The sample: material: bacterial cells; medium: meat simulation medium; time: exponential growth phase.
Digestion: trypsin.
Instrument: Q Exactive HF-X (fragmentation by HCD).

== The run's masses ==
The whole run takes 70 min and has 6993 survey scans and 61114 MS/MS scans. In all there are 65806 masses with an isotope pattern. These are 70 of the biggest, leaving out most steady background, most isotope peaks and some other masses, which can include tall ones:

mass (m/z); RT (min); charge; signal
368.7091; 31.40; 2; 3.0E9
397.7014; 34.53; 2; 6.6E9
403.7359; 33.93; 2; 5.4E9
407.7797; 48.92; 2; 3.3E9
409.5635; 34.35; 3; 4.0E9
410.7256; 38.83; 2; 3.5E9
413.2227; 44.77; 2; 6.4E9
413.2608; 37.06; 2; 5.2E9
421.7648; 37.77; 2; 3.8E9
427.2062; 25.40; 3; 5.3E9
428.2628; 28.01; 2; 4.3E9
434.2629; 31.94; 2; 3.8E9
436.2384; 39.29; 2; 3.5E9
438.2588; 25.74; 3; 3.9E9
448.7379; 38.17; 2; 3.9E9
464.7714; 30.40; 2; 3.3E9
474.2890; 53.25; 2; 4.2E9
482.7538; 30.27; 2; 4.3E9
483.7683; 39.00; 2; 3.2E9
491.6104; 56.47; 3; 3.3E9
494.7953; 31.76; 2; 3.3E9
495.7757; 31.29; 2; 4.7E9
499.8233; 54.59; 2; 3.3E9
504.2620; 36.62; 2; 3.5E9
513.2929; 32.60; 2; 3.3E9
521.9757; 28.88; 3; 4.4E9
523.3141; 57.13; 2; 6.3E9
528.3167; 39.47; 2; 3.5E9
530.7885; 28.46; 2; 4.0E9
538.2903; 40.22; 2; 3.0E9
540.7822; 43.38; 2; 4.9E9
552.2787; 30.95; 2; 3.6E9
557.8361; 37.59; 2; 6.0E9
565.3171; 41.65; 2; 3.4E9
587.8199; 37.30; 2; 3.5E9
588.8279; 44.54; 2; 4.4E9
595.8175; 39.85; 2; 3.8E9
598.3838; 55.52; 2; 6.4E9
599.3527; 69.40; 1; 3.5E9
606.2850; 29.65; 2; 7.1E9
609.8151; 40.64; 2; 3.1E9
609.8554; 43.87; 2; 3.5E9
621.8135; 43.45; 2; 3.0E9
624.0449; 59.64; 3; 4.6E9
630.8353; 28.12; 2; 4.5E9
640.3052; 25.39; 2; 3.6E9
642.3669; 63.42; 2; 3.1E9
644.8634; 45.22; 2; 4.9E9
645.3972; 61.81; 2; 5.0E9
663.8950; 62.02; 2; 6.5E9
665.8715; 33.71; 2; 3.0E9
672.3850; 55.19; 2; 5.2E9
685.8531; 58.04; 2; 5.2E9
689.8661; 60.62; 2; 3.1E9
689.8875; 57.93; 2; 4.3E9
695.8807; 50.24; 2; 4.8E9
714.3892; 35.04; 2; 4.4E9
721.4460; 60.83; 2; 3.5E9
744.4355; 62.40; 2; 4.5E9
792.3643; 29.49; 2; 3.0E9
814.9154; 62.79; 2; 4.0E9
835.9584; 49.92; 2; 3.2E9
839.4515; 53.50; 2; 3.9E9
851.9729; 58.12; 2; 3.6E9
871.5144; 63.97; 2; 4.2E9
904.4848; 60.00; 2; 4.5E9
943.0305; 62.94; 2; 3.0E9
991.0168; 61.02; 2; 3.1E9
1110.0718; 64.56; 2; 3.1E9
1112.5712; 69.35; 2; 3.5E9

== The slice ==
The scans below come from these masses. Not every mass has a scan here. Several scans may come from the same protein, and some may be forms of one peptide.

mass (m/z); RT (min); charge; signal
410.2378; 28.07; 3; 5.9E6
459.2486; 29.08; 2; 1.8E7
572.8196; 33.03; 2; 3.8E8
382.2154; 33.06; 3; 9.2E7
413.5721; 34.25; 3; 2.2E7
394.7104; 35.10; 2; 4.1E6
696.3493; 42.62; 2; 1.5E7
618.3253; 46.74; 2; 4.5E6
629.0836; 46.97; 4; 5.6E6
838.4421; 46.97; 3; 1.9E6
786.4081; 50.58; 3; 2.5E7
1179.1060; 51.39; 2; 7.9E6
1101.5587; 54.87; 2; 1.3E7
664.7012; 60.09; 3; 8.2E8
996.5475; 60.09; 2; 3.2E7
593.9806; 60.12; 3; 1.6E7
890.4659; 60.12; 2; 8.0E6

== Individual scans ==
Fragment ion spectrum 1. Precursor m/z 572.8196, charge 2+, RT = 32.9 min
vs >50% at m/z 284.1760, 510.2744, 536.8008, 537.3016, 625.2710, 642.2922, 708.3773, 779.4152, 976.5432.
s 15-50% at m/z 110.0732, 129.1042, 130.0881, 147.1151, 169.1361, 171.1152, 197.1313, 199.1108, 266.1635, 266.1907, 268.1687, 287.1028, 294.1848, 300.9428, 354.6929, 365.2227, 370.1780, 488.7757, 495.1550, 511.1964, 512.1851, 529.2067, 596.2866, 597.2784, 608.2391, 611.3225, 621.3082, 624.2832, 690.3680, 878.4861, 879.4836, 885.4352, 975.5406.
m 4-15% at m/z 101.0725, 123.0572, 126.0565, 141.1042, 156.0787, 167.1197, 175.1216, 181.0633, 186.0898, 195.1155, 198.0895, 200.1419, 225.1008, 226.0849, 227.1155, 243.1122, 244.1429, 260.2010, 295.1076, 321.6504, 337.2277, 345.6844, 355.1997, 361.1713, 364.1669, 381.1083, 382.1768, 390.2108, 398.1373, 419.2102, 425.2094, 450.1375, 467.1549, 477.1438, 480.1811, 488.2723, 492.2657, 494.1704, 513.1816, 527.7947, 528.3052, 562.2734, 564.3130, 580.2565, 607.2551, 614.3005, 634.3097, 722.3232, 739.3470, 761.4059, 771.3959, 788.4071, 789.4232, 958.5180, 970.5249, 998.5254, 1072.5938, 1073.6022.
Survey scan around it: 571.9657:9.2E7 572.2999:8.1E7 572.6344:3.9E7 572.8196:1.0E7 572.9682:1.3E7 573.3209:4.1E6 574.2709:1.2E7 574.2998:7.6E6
What it could be:
1. SRIPMGENLK (high)
Protein: 2,3-bisphosphoglycerate-dependent phosphoglycerate mutase (gpmA, A0A2R8A334)
Marked peaks: 129.1042 y1-H2O, 130.0881 y1-NH3, 147.1151 y1, 227.1155 b2-NH3, 244.1429 b2, 260.2010 y2, 564.3130 p-NH3++, 771.3959 b7, 788.4071 y7, 885.4352 b8, 970.5249 a9, 998.5254 b9
Looks chimeric with: QNNGNIPPVAPTPEHK, 3+, precursor 571.64. Ions: 243.1122 b2, 284.1760 y2, 510.2744 y4, 611.3225 y5, 708.3773 y6, 779.4152 y7, 878.4861 y8, 975.5406 y9, 1072.5938 y10

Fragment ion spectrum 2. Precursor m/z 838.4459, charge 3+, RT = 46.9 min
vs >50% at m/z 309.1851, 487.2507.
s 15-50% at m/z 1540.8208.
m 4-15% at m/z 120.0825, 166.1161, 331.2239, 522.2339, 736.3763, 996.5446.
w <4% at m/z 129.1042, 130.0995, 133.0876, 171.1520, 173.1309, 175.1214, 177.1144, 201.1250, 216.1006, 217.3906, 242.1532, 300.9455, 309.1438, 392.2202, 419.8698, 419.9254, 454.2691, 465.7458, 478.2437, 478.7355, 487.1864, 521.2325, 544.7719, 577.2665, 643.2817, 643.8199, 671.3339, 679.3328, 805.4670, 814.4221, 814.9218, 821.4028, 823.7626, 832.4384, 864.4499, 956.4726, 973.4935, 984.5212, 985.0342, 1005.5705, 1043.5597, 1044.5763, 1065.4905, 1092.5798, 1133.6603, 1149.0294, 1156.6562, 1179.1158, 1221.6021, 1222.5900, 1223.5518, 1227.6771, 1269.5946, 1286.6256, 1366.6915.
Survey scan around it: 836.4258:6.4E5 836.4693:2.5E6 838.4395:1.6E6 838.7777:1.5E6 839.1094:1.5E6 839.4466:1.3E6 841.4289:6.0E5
What it could be:
1. RSYDTLPPLLAPTDPGSATNDRR (high)
Protein: 2,3-bisphosphoglycerate-dependent phosphoglycerate mutase (gpmA, A0A2R8A334)
Marked peaks: 166.1161 y2++, 175.1214 y1, 216.1006 int. TN, 331.2239 y2, 465.7458 b8++, 478.2437 y9-H2O++, 478.7355 y9-NH3++, 487.2507 y9++, 522.2339 b4, 544.7719 y10++, 643.8199 y12++, 679.3328 y13++, 736.3763 b6, 832.4384 p-H2O+++, 956.4726 y9-NH3, 973.4935 y9, 996.5446 y19++, 1043.5597 b9, 1156.6562 b10, 1179.1158 y22++, 1227.6771 b11, 1269.5946 y12-NH3, 1286.6256 y12, 1540.8208 b14

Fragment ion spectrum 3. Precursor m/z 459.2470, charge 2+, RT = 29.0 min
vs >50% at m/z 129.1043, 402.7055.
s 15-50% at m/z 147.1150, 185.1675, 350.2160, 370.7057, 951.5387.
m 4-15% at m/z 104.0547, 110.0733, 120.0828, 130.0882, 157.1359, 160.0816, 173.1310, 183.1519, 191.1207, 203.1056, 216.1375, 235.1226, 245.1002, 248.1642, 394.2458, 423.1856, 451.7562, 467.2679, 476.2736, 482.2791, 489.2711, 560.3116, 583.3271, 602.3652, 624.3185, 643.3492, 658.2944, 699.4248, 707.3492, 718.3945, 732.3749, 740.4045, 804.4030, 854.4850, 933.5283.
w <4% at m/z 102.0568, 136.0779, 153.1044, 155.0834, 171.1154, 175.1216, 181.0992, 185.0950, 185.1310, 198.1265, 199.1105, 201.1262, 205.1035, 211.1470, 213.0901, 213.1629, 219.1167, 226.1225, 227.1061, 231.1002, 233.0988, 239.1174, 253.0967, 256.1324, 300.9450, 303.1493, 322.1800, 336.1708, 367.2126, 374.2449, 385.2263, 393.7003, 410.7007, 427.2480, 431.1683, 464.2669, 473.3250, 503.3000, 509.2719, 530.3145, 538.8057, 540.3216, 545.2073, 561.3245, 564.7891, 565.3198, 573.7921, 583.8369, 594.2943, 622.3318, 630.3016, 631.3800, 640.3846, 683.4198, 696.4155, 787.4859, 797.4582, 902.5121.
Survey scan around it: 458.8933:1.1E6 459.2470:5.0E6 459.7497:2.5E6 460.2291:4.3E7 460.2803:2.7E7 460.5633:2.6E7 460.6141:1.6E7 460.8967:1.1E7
What it could be:
1. IPM(ox)GENLK (very high)
Protein: 2,3-bisphosphoglycerate-dependent phosphoglycerate mutase (gpmA, A0A2R8A334)
Marked peaks: 102.0568 imm. E, 104.0547 imm. M, 129.1043 y1-H2O, 130.0882 y1-NH3, 147.1150 y1, 183.1519 a2, 211.1470 b2, 370.7057 y7-CH4SO++, 374.2449 y3, 393.7003 y7-H2O++, 402.7055 y7++, 427.2480 p-CH4SO++, 431.1683 int. PM(ox)GE, 545.2073 int. PM(ox)GEN, 560.3116 y5, 594.2943 b6-CH4SO, 630.3016 a6, 643.3492 y6-CH4SO, 658.2944 b6, 707.3492 y6, 740.4045 y7-CH4SO, 804.4030 y7

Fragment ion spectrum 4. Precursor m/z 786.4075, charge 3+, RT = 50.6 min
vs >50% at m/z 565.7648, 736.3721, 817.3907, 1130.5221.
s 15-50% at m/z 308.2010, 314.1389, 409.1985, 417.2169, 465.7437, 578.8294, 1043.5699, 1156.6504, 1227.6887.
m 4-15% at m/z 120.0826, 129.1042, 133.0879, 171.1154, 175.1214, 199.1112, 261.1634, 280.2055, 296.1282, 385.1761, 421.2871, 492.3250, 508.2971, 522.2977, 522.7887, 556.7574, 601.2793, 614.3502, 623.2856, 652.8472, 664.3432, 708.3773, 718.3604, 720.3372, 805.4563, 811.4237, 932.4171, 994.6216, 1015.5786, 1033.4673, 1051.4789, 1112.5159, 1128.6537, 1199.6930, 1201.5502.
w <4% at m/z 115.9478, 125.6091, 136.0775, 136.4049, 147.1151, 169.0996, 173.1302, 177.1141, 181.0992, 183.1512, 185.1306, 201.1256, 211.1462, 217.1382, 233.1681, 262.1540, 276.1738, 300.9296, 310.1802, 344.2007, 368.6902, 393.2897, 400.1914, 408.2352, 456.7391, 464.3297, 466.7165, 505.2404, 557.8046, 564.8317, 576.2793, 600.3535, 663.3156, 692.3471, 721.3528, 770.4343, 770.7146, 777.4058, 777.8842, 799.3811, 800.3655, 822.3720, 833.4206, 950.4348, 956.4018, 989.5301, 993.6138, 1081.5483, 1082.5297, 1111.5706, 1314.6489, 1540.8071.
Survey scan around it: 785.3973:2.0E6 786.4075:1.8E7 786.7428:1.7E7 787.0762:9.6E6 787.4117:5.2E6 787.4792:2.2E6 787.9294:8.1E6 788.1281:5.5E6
Relative to scan 2, this peptide measures about 156.12 Da lighter. Recurring here: scan 2's b6, b8++, b9, b10, b11, b14 and y1. Moved by the same mass, divided by the ion's charge: that scan's y9 to 817.3907 (y8 here), y9++ to 409.1985 (y8++ here), y10++ to 466.7165 (y9++ here), y12 to 1130.5221 (y11 here), y12++ to 565.7648 (y11++ here).
What it could be:
1. RSYDTLPPLLAPTDPGSATNDR (very high)
Protein: 2,3-bisphosphoglycerate-dependent phosphoglycerate mutase (gpmA, A0A2R8A334)
Marked peaks: 136.0775 imm. Y, 169.0996 int. AP, 171.1154 int. PT-CO, 175.1214 y1, 181.0992 int. PT-H2O, 183.1512 int. LP-CO, 185.1306 int. LA, 199.1112 int. PT, 211.1462 int. LP, 296.1282 int. PTD-H2O, 308.2010 int. LPP, 314.1389 int. PTD, 368.6902 b6++, 385.1761 int. APTD, 400.1914 y8-H2O++, 409.1985 y8++, 417.2169 b7++, 421.2871 int. LPPL, 456.7391 b8-H2O++, 465.7437 b8++, 466.7165 y9++, 492.3250 int. PPLLA, 505.2404 y4, 556.7574 y11-H2O++, 565.7648 y11++, 576.2793 y5, 578.8294 b10++, 601.2793 y12++, 614.3502 b11++, 623.2856 b5, 663.3156 y6, 708.3773 a6, 718.3604 b6-H2O, 720.3372 y7, 736.3721 b6, 799.3811 y8-H2O, 800.3655 y8-NH3, 811.4237 y16++, 817.3907 y8, 833.4206 b7, 932.4171 y9, 1033.4673 y10, 1043.5699 b9, 1112.5159 y11-H2O, 1128.6537 a10, 1130.5221 y11, 1156.6504 b10, 1199.6930 a11, 1201.5502 y12, 1227.6887 b11, 1314.6489 y13, 1540.8071 b14

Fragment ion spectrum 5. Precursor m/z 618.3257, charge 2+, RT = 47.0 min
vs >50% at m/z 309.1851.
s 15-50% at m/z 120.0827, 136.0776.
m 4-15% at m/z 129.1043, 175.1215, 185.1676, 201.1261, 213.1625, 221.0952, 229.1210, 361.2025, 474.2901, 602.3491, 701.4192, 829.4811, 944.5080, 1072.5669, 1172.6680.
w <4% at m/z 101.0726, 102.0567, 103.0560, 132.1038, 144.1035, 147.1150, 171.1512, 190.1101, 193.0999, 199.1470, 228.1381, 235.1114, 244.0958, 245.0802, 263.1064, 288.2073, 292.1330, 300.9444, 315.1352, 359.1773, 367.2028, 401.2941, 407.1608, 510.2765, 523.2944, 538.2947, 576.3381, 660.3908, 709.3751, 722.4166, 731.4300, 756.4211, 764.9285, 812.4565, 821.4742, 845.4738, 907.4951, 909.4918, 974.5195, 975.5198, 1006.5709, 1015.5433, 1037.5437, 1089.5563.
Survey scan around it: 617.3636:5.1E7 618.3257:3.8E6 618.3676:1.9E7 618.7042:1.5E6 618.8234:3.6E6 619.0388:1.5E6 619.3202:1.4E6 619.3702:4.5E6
What it could be:
1. YGADQVQLWR (high)
Protein: 2,3-bisphosphoglycerate-dependent phosphoglycerate mutase (gpmA, A0A2R8A334)
Marked peaks: 101.0726 imm. Q, 136.0776 imm. Y, 175.1215 y1, 193.0999 a2, 221.0952 b2, 244.0958 int. GAD, 292.1330 b3, 315.1352 int. ADQ, 361.2025 y2, 407.1608 b4, 474.2901 y3, 602.3491 y4, 701.4192 y5, 812.4565 y6-NH3, 829.4811 y6, 944.5080 y7, 1015.5433 y8, 1072.5669 y9
Looks chimeric with: FDENAC(cam)VIIR, 2+, precursor 618.82. Ions: 263.1064 b2, 288.2073 y2, 401.2941 y3, 660.3908 y5, 731.4300 y6, 845.4738 y7, 974.5195 y8, 1089.5563 y9

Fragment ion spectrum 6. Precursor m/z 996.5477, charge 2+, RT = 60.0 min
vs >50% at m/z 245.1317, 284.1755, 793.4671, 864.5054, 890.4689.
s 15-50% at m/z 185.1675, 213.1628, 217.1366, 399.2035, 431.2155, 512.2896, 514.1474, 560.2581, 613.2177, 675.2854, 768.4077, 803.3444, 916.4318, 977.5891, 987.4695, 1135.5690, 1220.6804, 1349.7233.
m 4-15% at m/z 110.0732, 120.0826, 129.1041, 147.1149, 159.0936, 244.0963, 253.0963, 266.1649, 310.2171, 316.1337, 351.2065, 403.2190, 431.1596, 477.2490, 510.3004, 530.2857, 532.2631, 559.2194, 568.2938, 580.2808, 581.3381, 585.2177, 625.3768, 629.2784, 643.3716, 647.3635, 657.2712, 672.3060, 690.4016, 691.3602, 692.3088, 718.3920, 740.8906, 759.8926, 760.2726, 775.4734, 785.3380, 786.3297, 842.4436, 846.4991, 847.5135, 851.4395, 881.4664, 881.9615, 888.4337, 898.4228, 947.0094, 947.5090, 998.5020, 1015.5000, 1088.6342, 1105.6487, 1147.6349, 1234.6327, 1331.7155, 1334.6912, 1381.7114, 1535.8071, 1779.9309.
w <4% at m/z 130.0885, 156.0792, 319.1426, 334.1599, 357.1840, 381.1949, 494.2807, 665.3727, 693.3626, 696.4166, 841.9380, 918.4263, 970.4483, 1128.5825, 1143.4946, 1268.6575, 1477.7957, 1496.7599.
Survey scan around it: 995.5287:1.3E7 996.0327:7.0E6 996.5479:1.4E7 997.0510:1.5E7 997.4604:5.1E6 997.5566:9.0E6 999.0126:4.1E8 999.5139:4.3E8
What it could be:
1. VIPFWEDQIAPAILDHK (very high)
Protein: 2,3-bisphosphoglycerate-dependent phosphoglycerate mutase (gpmA, A0A2R8A334)
Marked peaks: 110.0732 imm. H, 120.0826 imm. F, 129.1041 y1-H2O, 130.0885 y1-NH3, 147.1149 y1, 159.0936 imm. W, 185.1675 a2, 213.1628 b2, 217.1366 int. PF-CO, 244.0963 int. DQ, 245.1317 int. PF, 253.0963 int. DH, 266.1649 y2-H2O, 284.1755 y2, 310.2171 b3, 316.1337 int. WE, 334.1599 int. FW, 357.1840 int. DQI, 381.1949 y3-H2O, 399.2035 y3, 431.1596 int. WED, 431.2155 int. PFW, 494.2807 y4-H2O, 510.3004 int. PAILD, 512.2896 y4, 559.2194 int. WEDQ, 560.2581 int. PFWE, 625.3768 y5, 643.3716 b5, 647.3635 int. PAILDH, 675.2854 int. PFWED, 696.4166 y6, 759.8926 y13-NH3++, 768.4077 y13++, 793.4671 y7, 803.3444 int. PFWEDQ, 841.9380 y14++, 842.4436 y14++ M+1, 846.4991 y8-H2O, 864.5054 y8, 881.4664 y15-H2O++, 881.9615 y15-NH3++, 890.4689 y15++, 947.0094 y16++, 947.5090 y16++ M+1, 977.5891 y9, 1015.5000 b8, 1088.6342 y10-NH3, 1105.6487 y10, 1128.5825 b9, 1220.6804 y11, 1331.7155 y12-H2O, 1349.7233 y12, 1535.8071 y13, 1779.9309 y15

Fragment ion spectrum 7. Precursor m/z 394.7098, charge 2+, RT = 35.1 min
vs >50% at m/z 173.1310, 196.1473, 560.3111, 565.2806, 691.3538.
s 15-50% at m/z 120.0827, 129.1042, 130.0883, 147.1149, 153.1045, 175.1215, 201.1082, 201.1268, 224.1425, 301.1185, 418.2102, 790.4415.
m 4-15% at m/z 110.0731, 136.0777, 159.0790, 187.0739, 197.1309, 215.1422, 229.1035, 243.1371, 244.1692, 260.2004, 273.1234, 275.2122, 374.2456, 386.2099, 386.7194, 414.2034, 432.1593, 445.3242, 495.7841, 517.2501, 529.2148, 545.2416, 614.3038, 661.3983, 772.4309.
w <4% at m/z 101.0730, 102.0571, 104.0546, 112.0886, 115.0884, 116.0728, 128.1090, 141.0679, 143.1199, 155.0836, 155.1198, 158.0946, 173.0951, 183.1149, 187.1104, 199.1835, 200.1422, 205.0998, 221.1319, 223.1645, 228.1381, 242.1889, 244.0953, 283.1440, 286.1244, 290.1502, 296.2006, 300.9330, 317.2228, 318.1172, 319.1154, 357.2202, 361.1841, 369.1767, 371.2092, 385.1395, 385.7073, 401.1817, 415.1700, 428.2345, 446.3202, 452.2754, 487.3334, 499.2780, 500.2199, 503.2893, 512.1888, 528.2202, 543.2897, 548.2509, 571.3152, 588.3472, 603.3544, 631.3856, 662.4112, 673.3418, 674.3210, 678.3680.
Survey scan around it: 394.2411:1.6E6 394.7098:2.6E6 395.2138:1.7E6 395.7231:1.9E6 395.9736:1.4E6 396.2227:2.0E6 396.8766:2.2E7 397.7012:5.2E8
Relative to scan 1, this peptide measures about 356.22 Da lighter. Recurring here: scan 1's y1 and y2. Moved by the same mass: scan 1's b7 to 415.1700 (b4 here), b8 to 529.2148 (b5 here).
What it could be:
1. PMGENLK (very high)
Protein: 2,3-bisphosphoglycerate-dependent phosphoglycerate mutase (gpmA, A0A2R8A334)
Marked peaks: 102.0571 imm. E, 104.0546 imm. M, 129.1042 y1-H2O, 130.0883 y1-NH3, 147.1149 y1, 201.1082 a2, 229.1035 b2, 242.1889 y2-H2O, 260.2004 y2, 286.1244 b3, 301.1185 int. GEN, 318.1172 int. MGE, 357.2202 y3-NH3, 374.2456 y3, 414.2034 int. GENL, 415.1700 b4, 432.1593 int. MGEN, 503.2893 y4, 512.1888 b5-NH3, 529.2148 b5, 543.2897 y5-NH3, 560.3111 y5, 673.3418 y6-H2O, 674.3210 y6-NH3, 691.3538 y6

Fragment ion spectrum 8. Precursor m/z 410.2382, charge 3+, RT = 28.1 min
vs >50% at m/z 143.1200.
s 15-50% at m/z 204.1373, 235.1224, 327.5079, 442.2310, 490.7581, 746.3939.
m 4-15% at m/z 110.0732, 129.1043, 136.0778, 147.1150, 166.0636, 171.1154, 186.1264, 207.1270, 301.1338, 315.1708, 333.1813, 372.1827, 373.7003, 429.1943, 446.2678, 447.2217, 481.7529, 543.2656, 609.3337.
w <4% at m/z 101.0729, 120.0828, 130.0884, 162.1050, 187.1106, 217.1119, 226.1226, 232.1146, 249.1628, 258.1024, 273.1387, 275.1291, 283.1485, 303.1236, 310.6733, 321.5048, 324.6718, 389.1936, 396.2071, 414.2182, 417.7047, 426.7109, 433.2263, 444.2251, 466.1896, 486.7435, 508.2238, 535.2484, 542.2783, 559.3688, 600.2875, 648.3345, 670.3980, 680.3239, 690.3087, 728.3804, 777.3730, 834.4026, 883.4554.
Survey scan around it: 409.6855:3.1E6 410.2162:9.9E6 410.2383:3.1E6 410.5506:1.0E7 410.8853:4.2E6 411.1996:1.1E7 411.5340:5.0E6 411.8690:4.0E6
What it could be:
1. HYGALQGLNKK (high)
Protein: 2,3-bisphosphoglycerate-dependent phosphoglycerate mutase (gpmA, A0A2R8A334)
Marked peaks: 110.0732 imm. H, 130.0884 y1-NH3, 136.0778 imm. Y, 147.1150 y1, 273.1387 a2, 301.1338 b2, 429.1943 b4, 542.2783 b5, 670.3980 y6-NH3

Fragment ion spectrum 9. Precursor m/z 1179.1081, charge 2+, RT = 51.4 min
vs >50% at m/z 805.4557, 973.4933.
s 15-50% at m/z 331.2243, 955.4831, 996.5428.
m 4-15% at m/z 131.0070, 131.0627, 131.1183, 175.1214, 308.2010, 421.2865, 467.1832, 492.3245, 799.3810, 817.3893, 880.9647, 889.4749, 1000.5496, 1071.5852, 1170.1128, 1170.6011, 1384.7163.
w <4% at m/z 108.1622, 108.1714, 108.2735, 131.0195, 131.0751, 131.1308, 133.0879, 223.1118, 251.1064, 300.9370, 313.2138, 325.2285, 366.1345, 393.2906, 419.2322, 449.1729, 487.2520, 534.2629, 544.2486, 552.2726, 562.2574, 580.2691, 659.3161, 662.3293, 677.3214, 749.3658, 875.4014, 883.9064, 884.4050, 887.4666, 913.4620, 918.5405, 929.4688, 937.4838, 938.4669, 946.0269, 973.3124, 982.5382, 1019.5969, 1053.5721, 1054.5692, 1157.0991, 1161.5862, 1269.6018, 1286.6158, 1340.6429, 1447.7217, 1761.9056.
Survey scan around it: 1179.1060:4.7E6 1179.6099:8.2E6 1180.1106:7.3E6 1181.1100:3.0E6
Against scan 2, this peptide measures about 156.11 Da lighter. Recurring here: scan 2's y1, y2, y9, y12 and y19++. Moved by the same mass: that scan's b6 to 580.2691 (b5 here), b10 to 1000.5496 (b9 here), b11 to 1071.5852 (b10 here), b14 to 1384.7163 (b13 here).
What it could be:
1. SYDTLPPLLAPTDPGSATNDRR (very high)
Protein: 2,3-bisphosphoglycerate-dependent phosphoglycerate mutase (gpmA, A0A2R8A334)
Marked peaks: 175.1214 y1, 223.1118 a2, 251.1064 b2, 308.2010 int. LPP, 313.2138 y2-H2O, 331.2243 y2, 366.1345 b3, 421.2865 int. LPPL, 449.1729 b4-H2O, 467.1832 b4, 492.3245 int. PPLLA, 552.2726 a5, 562.2574 b5-H2O, 580.2691 b5, 659.3161 b6-H2O, 677.3214 b6, 880.9647 y17-NH3++, 887.4666 b8, 889.4749 y17++, 955.4831 y9-H2O, 973.4933 y9, 982.5382 b9-H2O, 996.5428 y19++, 1000.5496 b9, 1053.5721 b10-H2O, 1054.5692 b10-H2O M+1, 1071.5852 b10, 1170.6011 p-NH3++, 1269.6018 y12-NH3, 1286.6158 y12, 1340.6429 y13-NH3, 1384.7163 b13

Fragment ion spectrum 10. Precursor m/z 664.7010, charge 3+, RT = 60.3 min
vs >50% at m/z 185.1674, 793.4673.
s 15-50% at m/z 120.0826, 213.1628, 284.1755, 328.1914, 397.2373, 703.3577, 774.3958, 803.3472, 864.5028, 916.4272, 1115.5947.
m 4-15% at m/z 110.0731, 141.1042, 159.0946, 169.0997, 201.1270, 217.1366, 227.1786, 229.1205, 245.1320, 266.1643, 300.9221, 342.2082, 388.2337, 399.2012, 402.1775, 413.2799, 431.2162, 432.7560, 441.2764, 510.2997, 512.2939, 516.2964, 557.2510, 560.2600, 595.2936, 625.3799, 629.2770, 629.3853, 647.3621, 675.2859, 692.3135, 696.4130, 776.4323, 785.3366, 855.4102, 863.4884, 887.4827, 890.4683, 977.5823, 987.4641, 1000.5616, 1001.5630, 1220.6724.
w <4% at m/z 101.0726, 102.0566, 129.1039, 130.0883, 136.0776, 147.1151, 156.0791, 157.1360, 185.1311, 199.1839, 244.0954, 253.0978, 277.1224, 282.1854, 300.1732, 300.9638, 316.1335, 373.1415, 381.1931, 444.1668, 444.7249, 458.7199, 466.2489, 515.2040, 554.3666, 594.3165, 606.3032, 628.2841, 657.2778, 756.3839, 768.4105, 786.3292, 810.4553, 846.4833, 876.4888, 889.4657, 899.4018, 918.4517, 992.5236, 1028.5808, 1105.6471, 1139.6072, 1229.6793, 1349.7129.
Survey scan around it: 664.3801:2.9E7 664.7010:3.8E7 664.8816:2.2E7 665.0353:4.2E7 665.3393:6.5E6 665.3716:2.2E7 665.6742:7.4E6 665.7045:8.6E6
The same neutral mass as scan 6, at another charge and at about the same time. Shared peaks include that scan's y7, y8, y9, y10, y11, y12, y13++ and y15++.
What it could be:
1. VIPFWEDQIAPAILDHK (very high)
Protein: 2,3-bisphosphoglycerate-dependent phosphoglycerate mutase (gpmA, A0A2R8A334)
Marked peaks: 101.0726 imm. Q, 102.0566 imm. E, 110.0731 imm. H, 120.0826 imm. F, 129.1039 y1-H2O, 130.0883 y1-NH3, 141.1042 int. AP-CO, 147.1151 y1, 157.1360 int. IA-CO, 159.0946 imm. W, 169.0997 int. AP, 185.1311 int. IA, 185.1674 a2, 199.1839 int. IL-CO, 201.1270 int. LD-CO, 213.1628 b2, 217.1366 int. PF-CO, 227.1786 int. IL, 229.1205 int. LD, 244.0954 int. DQ, 245.1320 int. PF, 253.0978 int. DH, 266.1643 y2-H2O, 282.1854 int. IAP, 284.1755 y2, 316.1335 int. WE, 342.2082 int. ILD, 373.1415 int. EDQ, 381.1931 y3-H2O, 388.2337 y7-H2O++, 397.2373 y7++, 399.2012 y3, 431.2162 int. PFW, 432.7560 y8++, 510.2997 int. PAILD, 512.2939 y4, 560.2600 int. PFWE, 625.3799 y5, 647.3621 int. PAILDH, 675.2859 int. PFWED, 696.4130 y6, 768.4105 y13++, 776.4323 y7-NH3, 793.4673 y7, 803.3472 int. PFWEDQ, 846.4833 y8-H2O, 864.5028 y8, 890.4683 y15++, 977.5823 y9, 1105.6471 y10, 1220.6724 y11, 1349.7129 y12
Looks chimeric with: THNLEPYFESFINNLR, 3+, precursor 665.34. Ions: 466.2489 b4, 516.2964 y4, 595.2936 b5, 629.3853 y5, 855.4102 b7, 863.4884 y7, 992.5236 y8

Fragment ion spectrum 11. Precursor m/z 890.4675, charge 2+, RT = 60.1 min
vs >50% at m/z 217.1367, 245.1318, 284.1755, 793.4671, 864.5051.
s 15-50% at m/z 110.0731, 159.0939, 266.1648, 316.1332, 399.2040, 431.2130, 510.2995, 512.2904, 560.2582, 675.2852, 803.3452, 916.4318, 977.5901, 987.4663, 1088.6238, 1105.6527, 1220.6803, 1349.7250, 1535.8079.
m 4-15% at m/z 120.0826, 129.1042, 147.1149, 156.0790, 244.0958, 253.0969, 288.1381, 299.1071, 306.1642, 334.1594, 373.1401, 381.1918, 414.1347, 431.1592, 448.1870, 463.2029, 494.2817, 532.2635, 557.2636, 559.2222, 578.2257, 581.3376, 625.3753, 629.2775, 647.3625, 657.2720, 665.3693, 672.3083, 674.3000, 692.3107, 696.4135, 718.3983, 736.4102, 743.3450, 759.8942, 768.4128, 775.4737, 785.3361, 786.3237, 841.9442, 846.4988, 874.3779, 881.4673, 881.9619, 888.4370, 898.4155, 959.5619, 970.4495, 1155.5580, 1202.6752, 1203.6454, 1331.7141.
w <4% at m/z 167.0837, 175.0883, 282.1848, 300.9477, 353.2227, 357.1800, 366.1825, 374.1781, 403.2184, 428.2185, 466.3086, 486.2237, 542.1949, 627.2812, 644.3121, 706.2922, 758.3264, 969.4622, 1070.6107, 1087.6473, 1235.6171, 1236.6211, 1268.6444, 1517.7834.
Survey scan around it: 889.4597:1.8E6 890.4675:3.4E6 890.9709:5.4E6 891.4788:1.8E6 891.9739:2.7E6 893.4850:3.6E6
Compared with scan 6, the neutral mass is about 212.16 Da lighter. The two peak together, so the shorter may have broken off the longer in the ion source. The peaks in common include that scan's y8, y9, y10, y11, y12, y13, y13++ and y14++. Moved by the same mass: scan 6's b5 to 431.2130 (b3 here), b8 to 803.3452 (b6 here), b9 to 916.4318 (b7 here).
What it could be:
1. PFWEDQIAPAILDHK (very high)
Protein: 2,3-bisphosphoglycerate-dependent phosphoglycerate mutase (gpmA, A0A2R8A334)
Marked peaks: 110.0731 imm. H, 120.0826 imm. F, 129.1042 y1-H2O, 147.1149 y1, 159.0939 imm. W, 217.1367 a2, 244.0958 int. DQ, 245.1318 b2, 253.0969 int. DH, 266.1648 y2-H2O, 282.1848 int. IAP, 284.1755 y2, 288.1381 int. WE-CO, 306.1642 int. FW-CO, 316.1332 int. WE, 334.1594 int. FW, 353.2227 int. IAPA, 357.1800 int. DQI, 366.1825 int. LDH, 373.1401 int. EDQ, 381.1918 y3-H2O, 399.2040 y3, 403.2184 a3, 428.2185 int. DQIA, 431.1592 int. WED, 431.2130 b3, 463.2029 int. FWE, 486.2237 int. EDQI, 494.2817 y4-H2O, 510.2995 int. PAILD, 512.2904 y4, 532.2635 a4, 559.2222 int. WEDQ, 560.2582 b4, 625.3753 y5, 647.3625 int. PAILDH, 657.2720 b5-H2O, 675.2852 b5, 696.4135 y6, 759.8942 y13-NH3++, 768.4128 y13++, 785.3361 b6-H2O, 786.3237 b6-NH3, 793.4671 y7, 803.3452 b6, 841.9442 y14++, 846.4988 y8-H2O, 864.5051 y8, 881.4673 p-H2O++, 881.9619 p-NH3++, 888.4370 a7, 898.4155 b7-H2O, 916.4318 b7, 969.4622 b8-H2O, 970.4495 b8-NH3, 977.5901 y9, 987.4663 b8, 1087.6473 y10-H2O, 1088.6238 y10-NH3, 1105.6527 y10, 1155.5580 b10, 1202.6752 y11-H2O, 1203.6454 y11-NH3, 1220.6803 y11, 1268.6444 b11, 1331.7141 y12-H2O, 1349.7250 y12, 1517.7834 y13-H2O, 1535.8079 y13

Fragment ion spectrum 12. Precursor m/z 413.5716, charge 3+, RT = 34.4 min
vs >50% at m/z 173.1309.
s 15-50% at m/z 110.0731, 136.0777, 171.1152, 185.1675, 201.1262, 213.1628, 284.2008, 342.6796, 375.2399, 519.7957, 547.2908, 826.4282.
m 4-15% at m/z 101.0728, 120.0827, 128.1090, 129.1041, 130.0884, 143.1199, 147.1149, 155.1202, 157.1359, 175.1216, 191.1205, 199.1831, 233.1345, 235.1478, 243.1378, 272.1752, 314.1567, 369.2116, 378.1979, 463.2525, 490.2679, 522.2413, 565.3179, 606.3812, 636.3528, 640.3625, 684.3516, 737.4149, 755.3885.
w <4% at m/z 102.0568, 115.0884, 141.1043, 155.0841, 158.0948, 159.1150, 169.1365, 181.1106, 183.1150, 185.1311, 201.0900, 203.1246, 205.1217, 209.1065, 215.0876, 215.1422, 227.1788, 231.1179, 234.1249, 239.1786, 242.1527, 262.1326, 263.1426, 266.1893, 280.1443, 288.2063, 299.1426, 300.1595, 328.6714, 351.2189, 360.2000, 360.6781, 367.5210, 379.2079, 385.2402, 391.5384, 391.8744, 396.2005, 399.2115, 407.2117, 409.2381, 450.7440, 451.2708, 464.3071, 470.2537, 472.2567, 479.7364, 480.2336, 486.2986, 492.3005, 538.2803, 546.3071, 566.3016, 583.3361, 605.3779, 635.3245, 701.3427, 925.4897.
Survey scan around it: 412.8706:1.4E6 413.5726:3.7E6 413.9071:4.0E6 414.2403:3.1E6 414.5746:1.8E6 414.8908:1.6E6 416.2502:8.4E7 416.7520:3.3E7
What it could be:
1. TVLVAAHGN(deam)SLR (very high)
Protein: 2,3-bisphosphoglycerate-dependent phosphoglycerate mutase (gpmA, A0A2R8A334)
Marked peaks: 110.0731 imm. H, 143.1199 int. VA-CO, 158.0948 y1-NH3, 171.1152 int. VA, 173.1309 a2, 175.1216 y1, 181.1106 int. AH-CO, 183.1150 b2-H2O, 185.1675 int. VL-CO, 201.1262 b2, 209.1065 int. AH, 213.1628 int. VL, 242.1527 int. VAA, 280.1443 int. AAH, 284.2008 int. LVA, 288.2063 y2, 342.6796 y6++, 375.2399 y3, 378.1979 y7++, 463.2525 y9++, 472.2567 y4-H2O, 490.2679 y4, 519.7957 y10++, 547.2908 y5, 684.3516 y6, 755.3885 y7, 826.4282 y8, 925.4897 y9

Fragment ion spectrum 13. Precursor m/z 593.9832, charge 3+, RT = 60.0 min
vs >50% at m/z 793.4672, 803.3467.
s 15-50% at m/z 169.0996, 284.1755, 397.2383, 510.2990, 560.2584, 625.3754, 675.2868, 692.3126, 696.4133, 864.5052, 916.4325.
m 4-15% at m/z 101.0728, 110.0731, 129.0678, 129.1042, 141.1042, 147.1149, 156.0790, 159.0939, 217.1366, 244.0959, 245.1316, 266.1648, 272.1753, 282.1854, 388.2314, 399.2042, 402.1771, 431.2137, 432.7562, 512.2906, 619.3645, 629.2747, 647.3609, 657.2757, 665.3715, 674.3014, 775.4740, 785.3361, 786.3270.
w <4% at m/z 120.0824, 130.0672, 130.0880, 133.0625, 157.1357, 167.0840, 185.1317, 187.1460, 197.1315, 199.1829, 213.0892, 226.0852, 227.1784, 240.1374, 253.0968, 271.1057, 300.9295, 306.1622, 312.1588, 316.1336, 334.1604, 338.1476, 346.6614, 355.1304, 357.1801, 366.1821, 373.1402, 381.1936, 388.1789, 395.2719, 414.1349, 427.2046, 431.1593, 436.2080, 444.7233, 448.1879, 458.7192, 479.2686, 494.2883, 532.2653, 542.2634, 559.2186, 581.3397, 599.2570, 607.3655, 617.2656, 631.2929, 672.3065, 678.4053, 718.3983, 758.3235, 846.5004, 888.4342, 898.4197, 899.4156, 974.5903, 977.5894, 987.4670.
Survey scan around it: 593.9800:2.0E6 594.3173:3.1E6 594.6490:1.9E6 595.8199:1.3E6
The same neutral mass as scan 11, at another charge and at about the same time. The peaks in common include scan 11's y2, y3, y4, y5, y6, y7, y8 and y9.
What it could be:
1. PFWEDQIAPAILDHK (very high)
Protein: 2,3-bisphosphoglycerate-dependent phosphoglycerate mutase (gpmA, A0A2R8A334)
Marked peaks: 101.0728 imm. Q, 110.0731 imm. H, 120.0824 imm. F, 129.1042 y1-H2O, 130.0880 y1-NH3, 141.1042 int. AP-CO, 147.1149 y1, 157.1357 int. IA-CO, 159.0939 imm. W, 169.0996 int. AP, 185.1317 int. IA, 199.1829 int. IL-CO, 217.1366 a2, 227.1784 int. IL, 240.1374 int. APA, 244.0959 int. DQ, 245.1316 b2, 253.0968 int. DH, 266.1648 y2-H2O, 282.1854 int. IAP, 284.1755 y2, 306.1622 int. FW-CO, 316.1336 int. WE, 334.1604 int. FW, 355.1304 int. EDQ-H2O, 357.1801 int. DQI, 366.1821 int. LDH, 373.1402 int. EDQ, 381.1936 y3-H2O, 388.2314 y7-H2O++, 395.2719 int. PAIL, 397.2383 y7++, 399.2042 y3, 431.1593 int. WED, 431.2137 b3, 432.7562 y8++, 479.2686 int. ILDH, 510.2990 int. PAILD, 512.2906 y4, 532.2653 a4, 559.2186 int. WEDQ, 560.2584 b4, 607.3655 y5-H2O, 625.3754 y5, 647.3609 int. PAILDH, 657.2757 b5-H2O, 675.2868 b5, 678.4053 y6-H2O, 696.4133 y6, 785.3361 b6-H2O, 786.3270 b6-NH3, 793.4672 y7, 803.3467 b6, 846.5004 y8-H2O, 864.5052 y8, 888.4342 a7, 898.4197 b7-H2O, 916.4325 b7, 977.5894 y9, 987.4670 b8

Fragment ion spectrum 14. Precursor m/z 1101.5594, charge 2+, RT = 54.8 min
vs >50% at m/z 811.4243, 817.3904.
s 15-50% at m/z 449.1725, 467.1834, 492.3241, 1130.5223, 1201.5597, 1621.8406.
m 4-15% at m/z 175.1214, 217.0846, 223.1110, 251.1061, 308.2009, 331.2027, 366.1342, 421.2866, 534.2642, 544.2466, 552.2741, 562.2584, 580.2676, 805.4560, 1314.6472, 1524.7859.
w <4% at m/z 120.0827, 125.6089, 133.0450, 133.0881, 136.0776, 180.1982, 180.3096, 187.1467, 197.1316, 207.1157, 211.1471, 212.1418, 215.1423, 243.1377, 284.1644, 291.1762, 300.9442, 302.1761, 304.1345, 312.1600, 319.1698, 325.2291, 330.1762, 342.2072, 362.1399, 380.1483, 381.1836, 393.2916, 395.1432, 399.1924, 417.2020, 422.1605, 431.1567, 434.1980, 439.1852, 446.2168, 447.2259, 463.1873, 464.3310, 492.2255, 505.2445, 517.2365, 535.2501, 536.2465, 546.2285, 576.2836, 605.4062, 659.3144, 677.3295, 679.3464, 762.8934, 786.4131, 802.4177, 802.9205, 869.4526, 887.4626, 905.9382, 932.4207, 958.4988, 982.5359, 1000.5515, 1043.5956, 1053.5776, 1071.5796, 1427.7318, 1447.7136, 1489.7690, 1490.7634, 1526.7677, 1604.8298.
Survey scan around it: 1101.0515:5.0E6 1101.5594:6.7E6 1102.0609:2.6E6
What it could be:
1. SYDTLPPLLAPTDPGSATNDR with an M+1 precursor (very high)
Protein: 2,3-bisphosphoglycerate-dependent phosphoglycerate mutase (gpmA, A0A2R8A334)
Marked peaks: 136.0776 imm. Y, 175.1214 y1, 187.1467 int. TL-CO, 197.1316 int. TL-H2O, 211.1471 int. LP, 215.1423 int. TL, 217.0846 int. DT, 223.1110 a2, 251.1061 b2, 308.2009 int. LPP, 362.1399 int. YDT-H2O, 366.1342 b3, 380.1483 int. YDT, 421.2866 int. LPPL, 439.1852 a4, 449.1725 b4-H2O, 467.1834 b4, 492.3241 int. PPLLA, 505.2445 y4, 517.2365 y10++, 552.2741 a5, 562.2584 b5-H2O, 576.2836 y5, 580.2676 b5, 659.3144 b6-H2O, 677.3295 b6, 762.8934 y15++, 802.4177 y16-H2O++, 802.9205 y16-H2O++ M+1, 811.4243 y16++, 817.3904 y8, 869.4526 b8-H2O, 887.4626 b8, 932.4207 y9, 982.5359 b9-H2O, 1000.5515 b9, 1043.5956 a10, 1053.5776 b10-H2O, 1071.5796 b10, 1130.5223 y11, 1201.5597 y12, 1314.6472 y13, 1427.7318 y14, 1524.7859 y15, 1621.8406 y16

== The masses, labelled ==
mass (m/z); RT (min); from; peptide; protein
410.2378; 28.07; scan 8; HYGALQGLNKK; gpmA
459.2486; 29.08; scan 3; IPM(ox)GENLK; gpmA
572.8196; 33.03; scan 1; SRIPMGENLK; gpmA
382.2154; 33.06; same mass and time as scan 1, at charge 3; SRIPMGENLK; gpmA
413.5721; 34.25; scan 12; TVLVAAHGN(deam)SLR; gpmA
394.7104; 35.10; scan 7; PMGENLK; gpmA
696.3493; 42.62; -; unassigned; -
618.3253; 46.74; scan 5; YGADQVQLWR; gpmA
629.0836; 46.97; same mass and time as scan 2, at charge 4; RSYDTLPPLLAPTDPGSATNDRR; gpmA
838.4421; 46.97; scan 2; RSYDTLPPLLAPTDPGSATNDRR; gpmA
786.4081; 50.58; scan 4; RSYDTLPPLLAPTDPGSATNDR; gpmA
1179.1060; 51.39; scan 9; SYDTLPPLLAPTDPGSATNDRR; gpmA
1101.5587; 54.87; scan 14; SYDTLPPLLAPTDPGSATNDR with an M+1 precursor; gpmA
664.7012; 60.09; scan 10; VIPFWEDQIAPAILDHK; gpmA
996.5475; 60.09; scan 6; VIPFWEDQIAPAILDHK; gpmA
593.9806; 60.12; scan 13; PFWEDQIAPAILDHK; gpmA
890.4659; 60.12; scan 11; PFWEDQIAPAILDHK; gpmA

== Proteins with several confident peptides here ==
- Scans 1, 2, 3, 4, 5, 6, 7, 8, 9, 10, 11, 12, 13 and 14: 12 peptides of 2,3-bisphosphoglycerate-dependent phosphoglycerate mutase (gpmA, A0A2R8A334). These scans cover residues 88-98, 104-136, 143-152 and 158-186 of its 227 residues.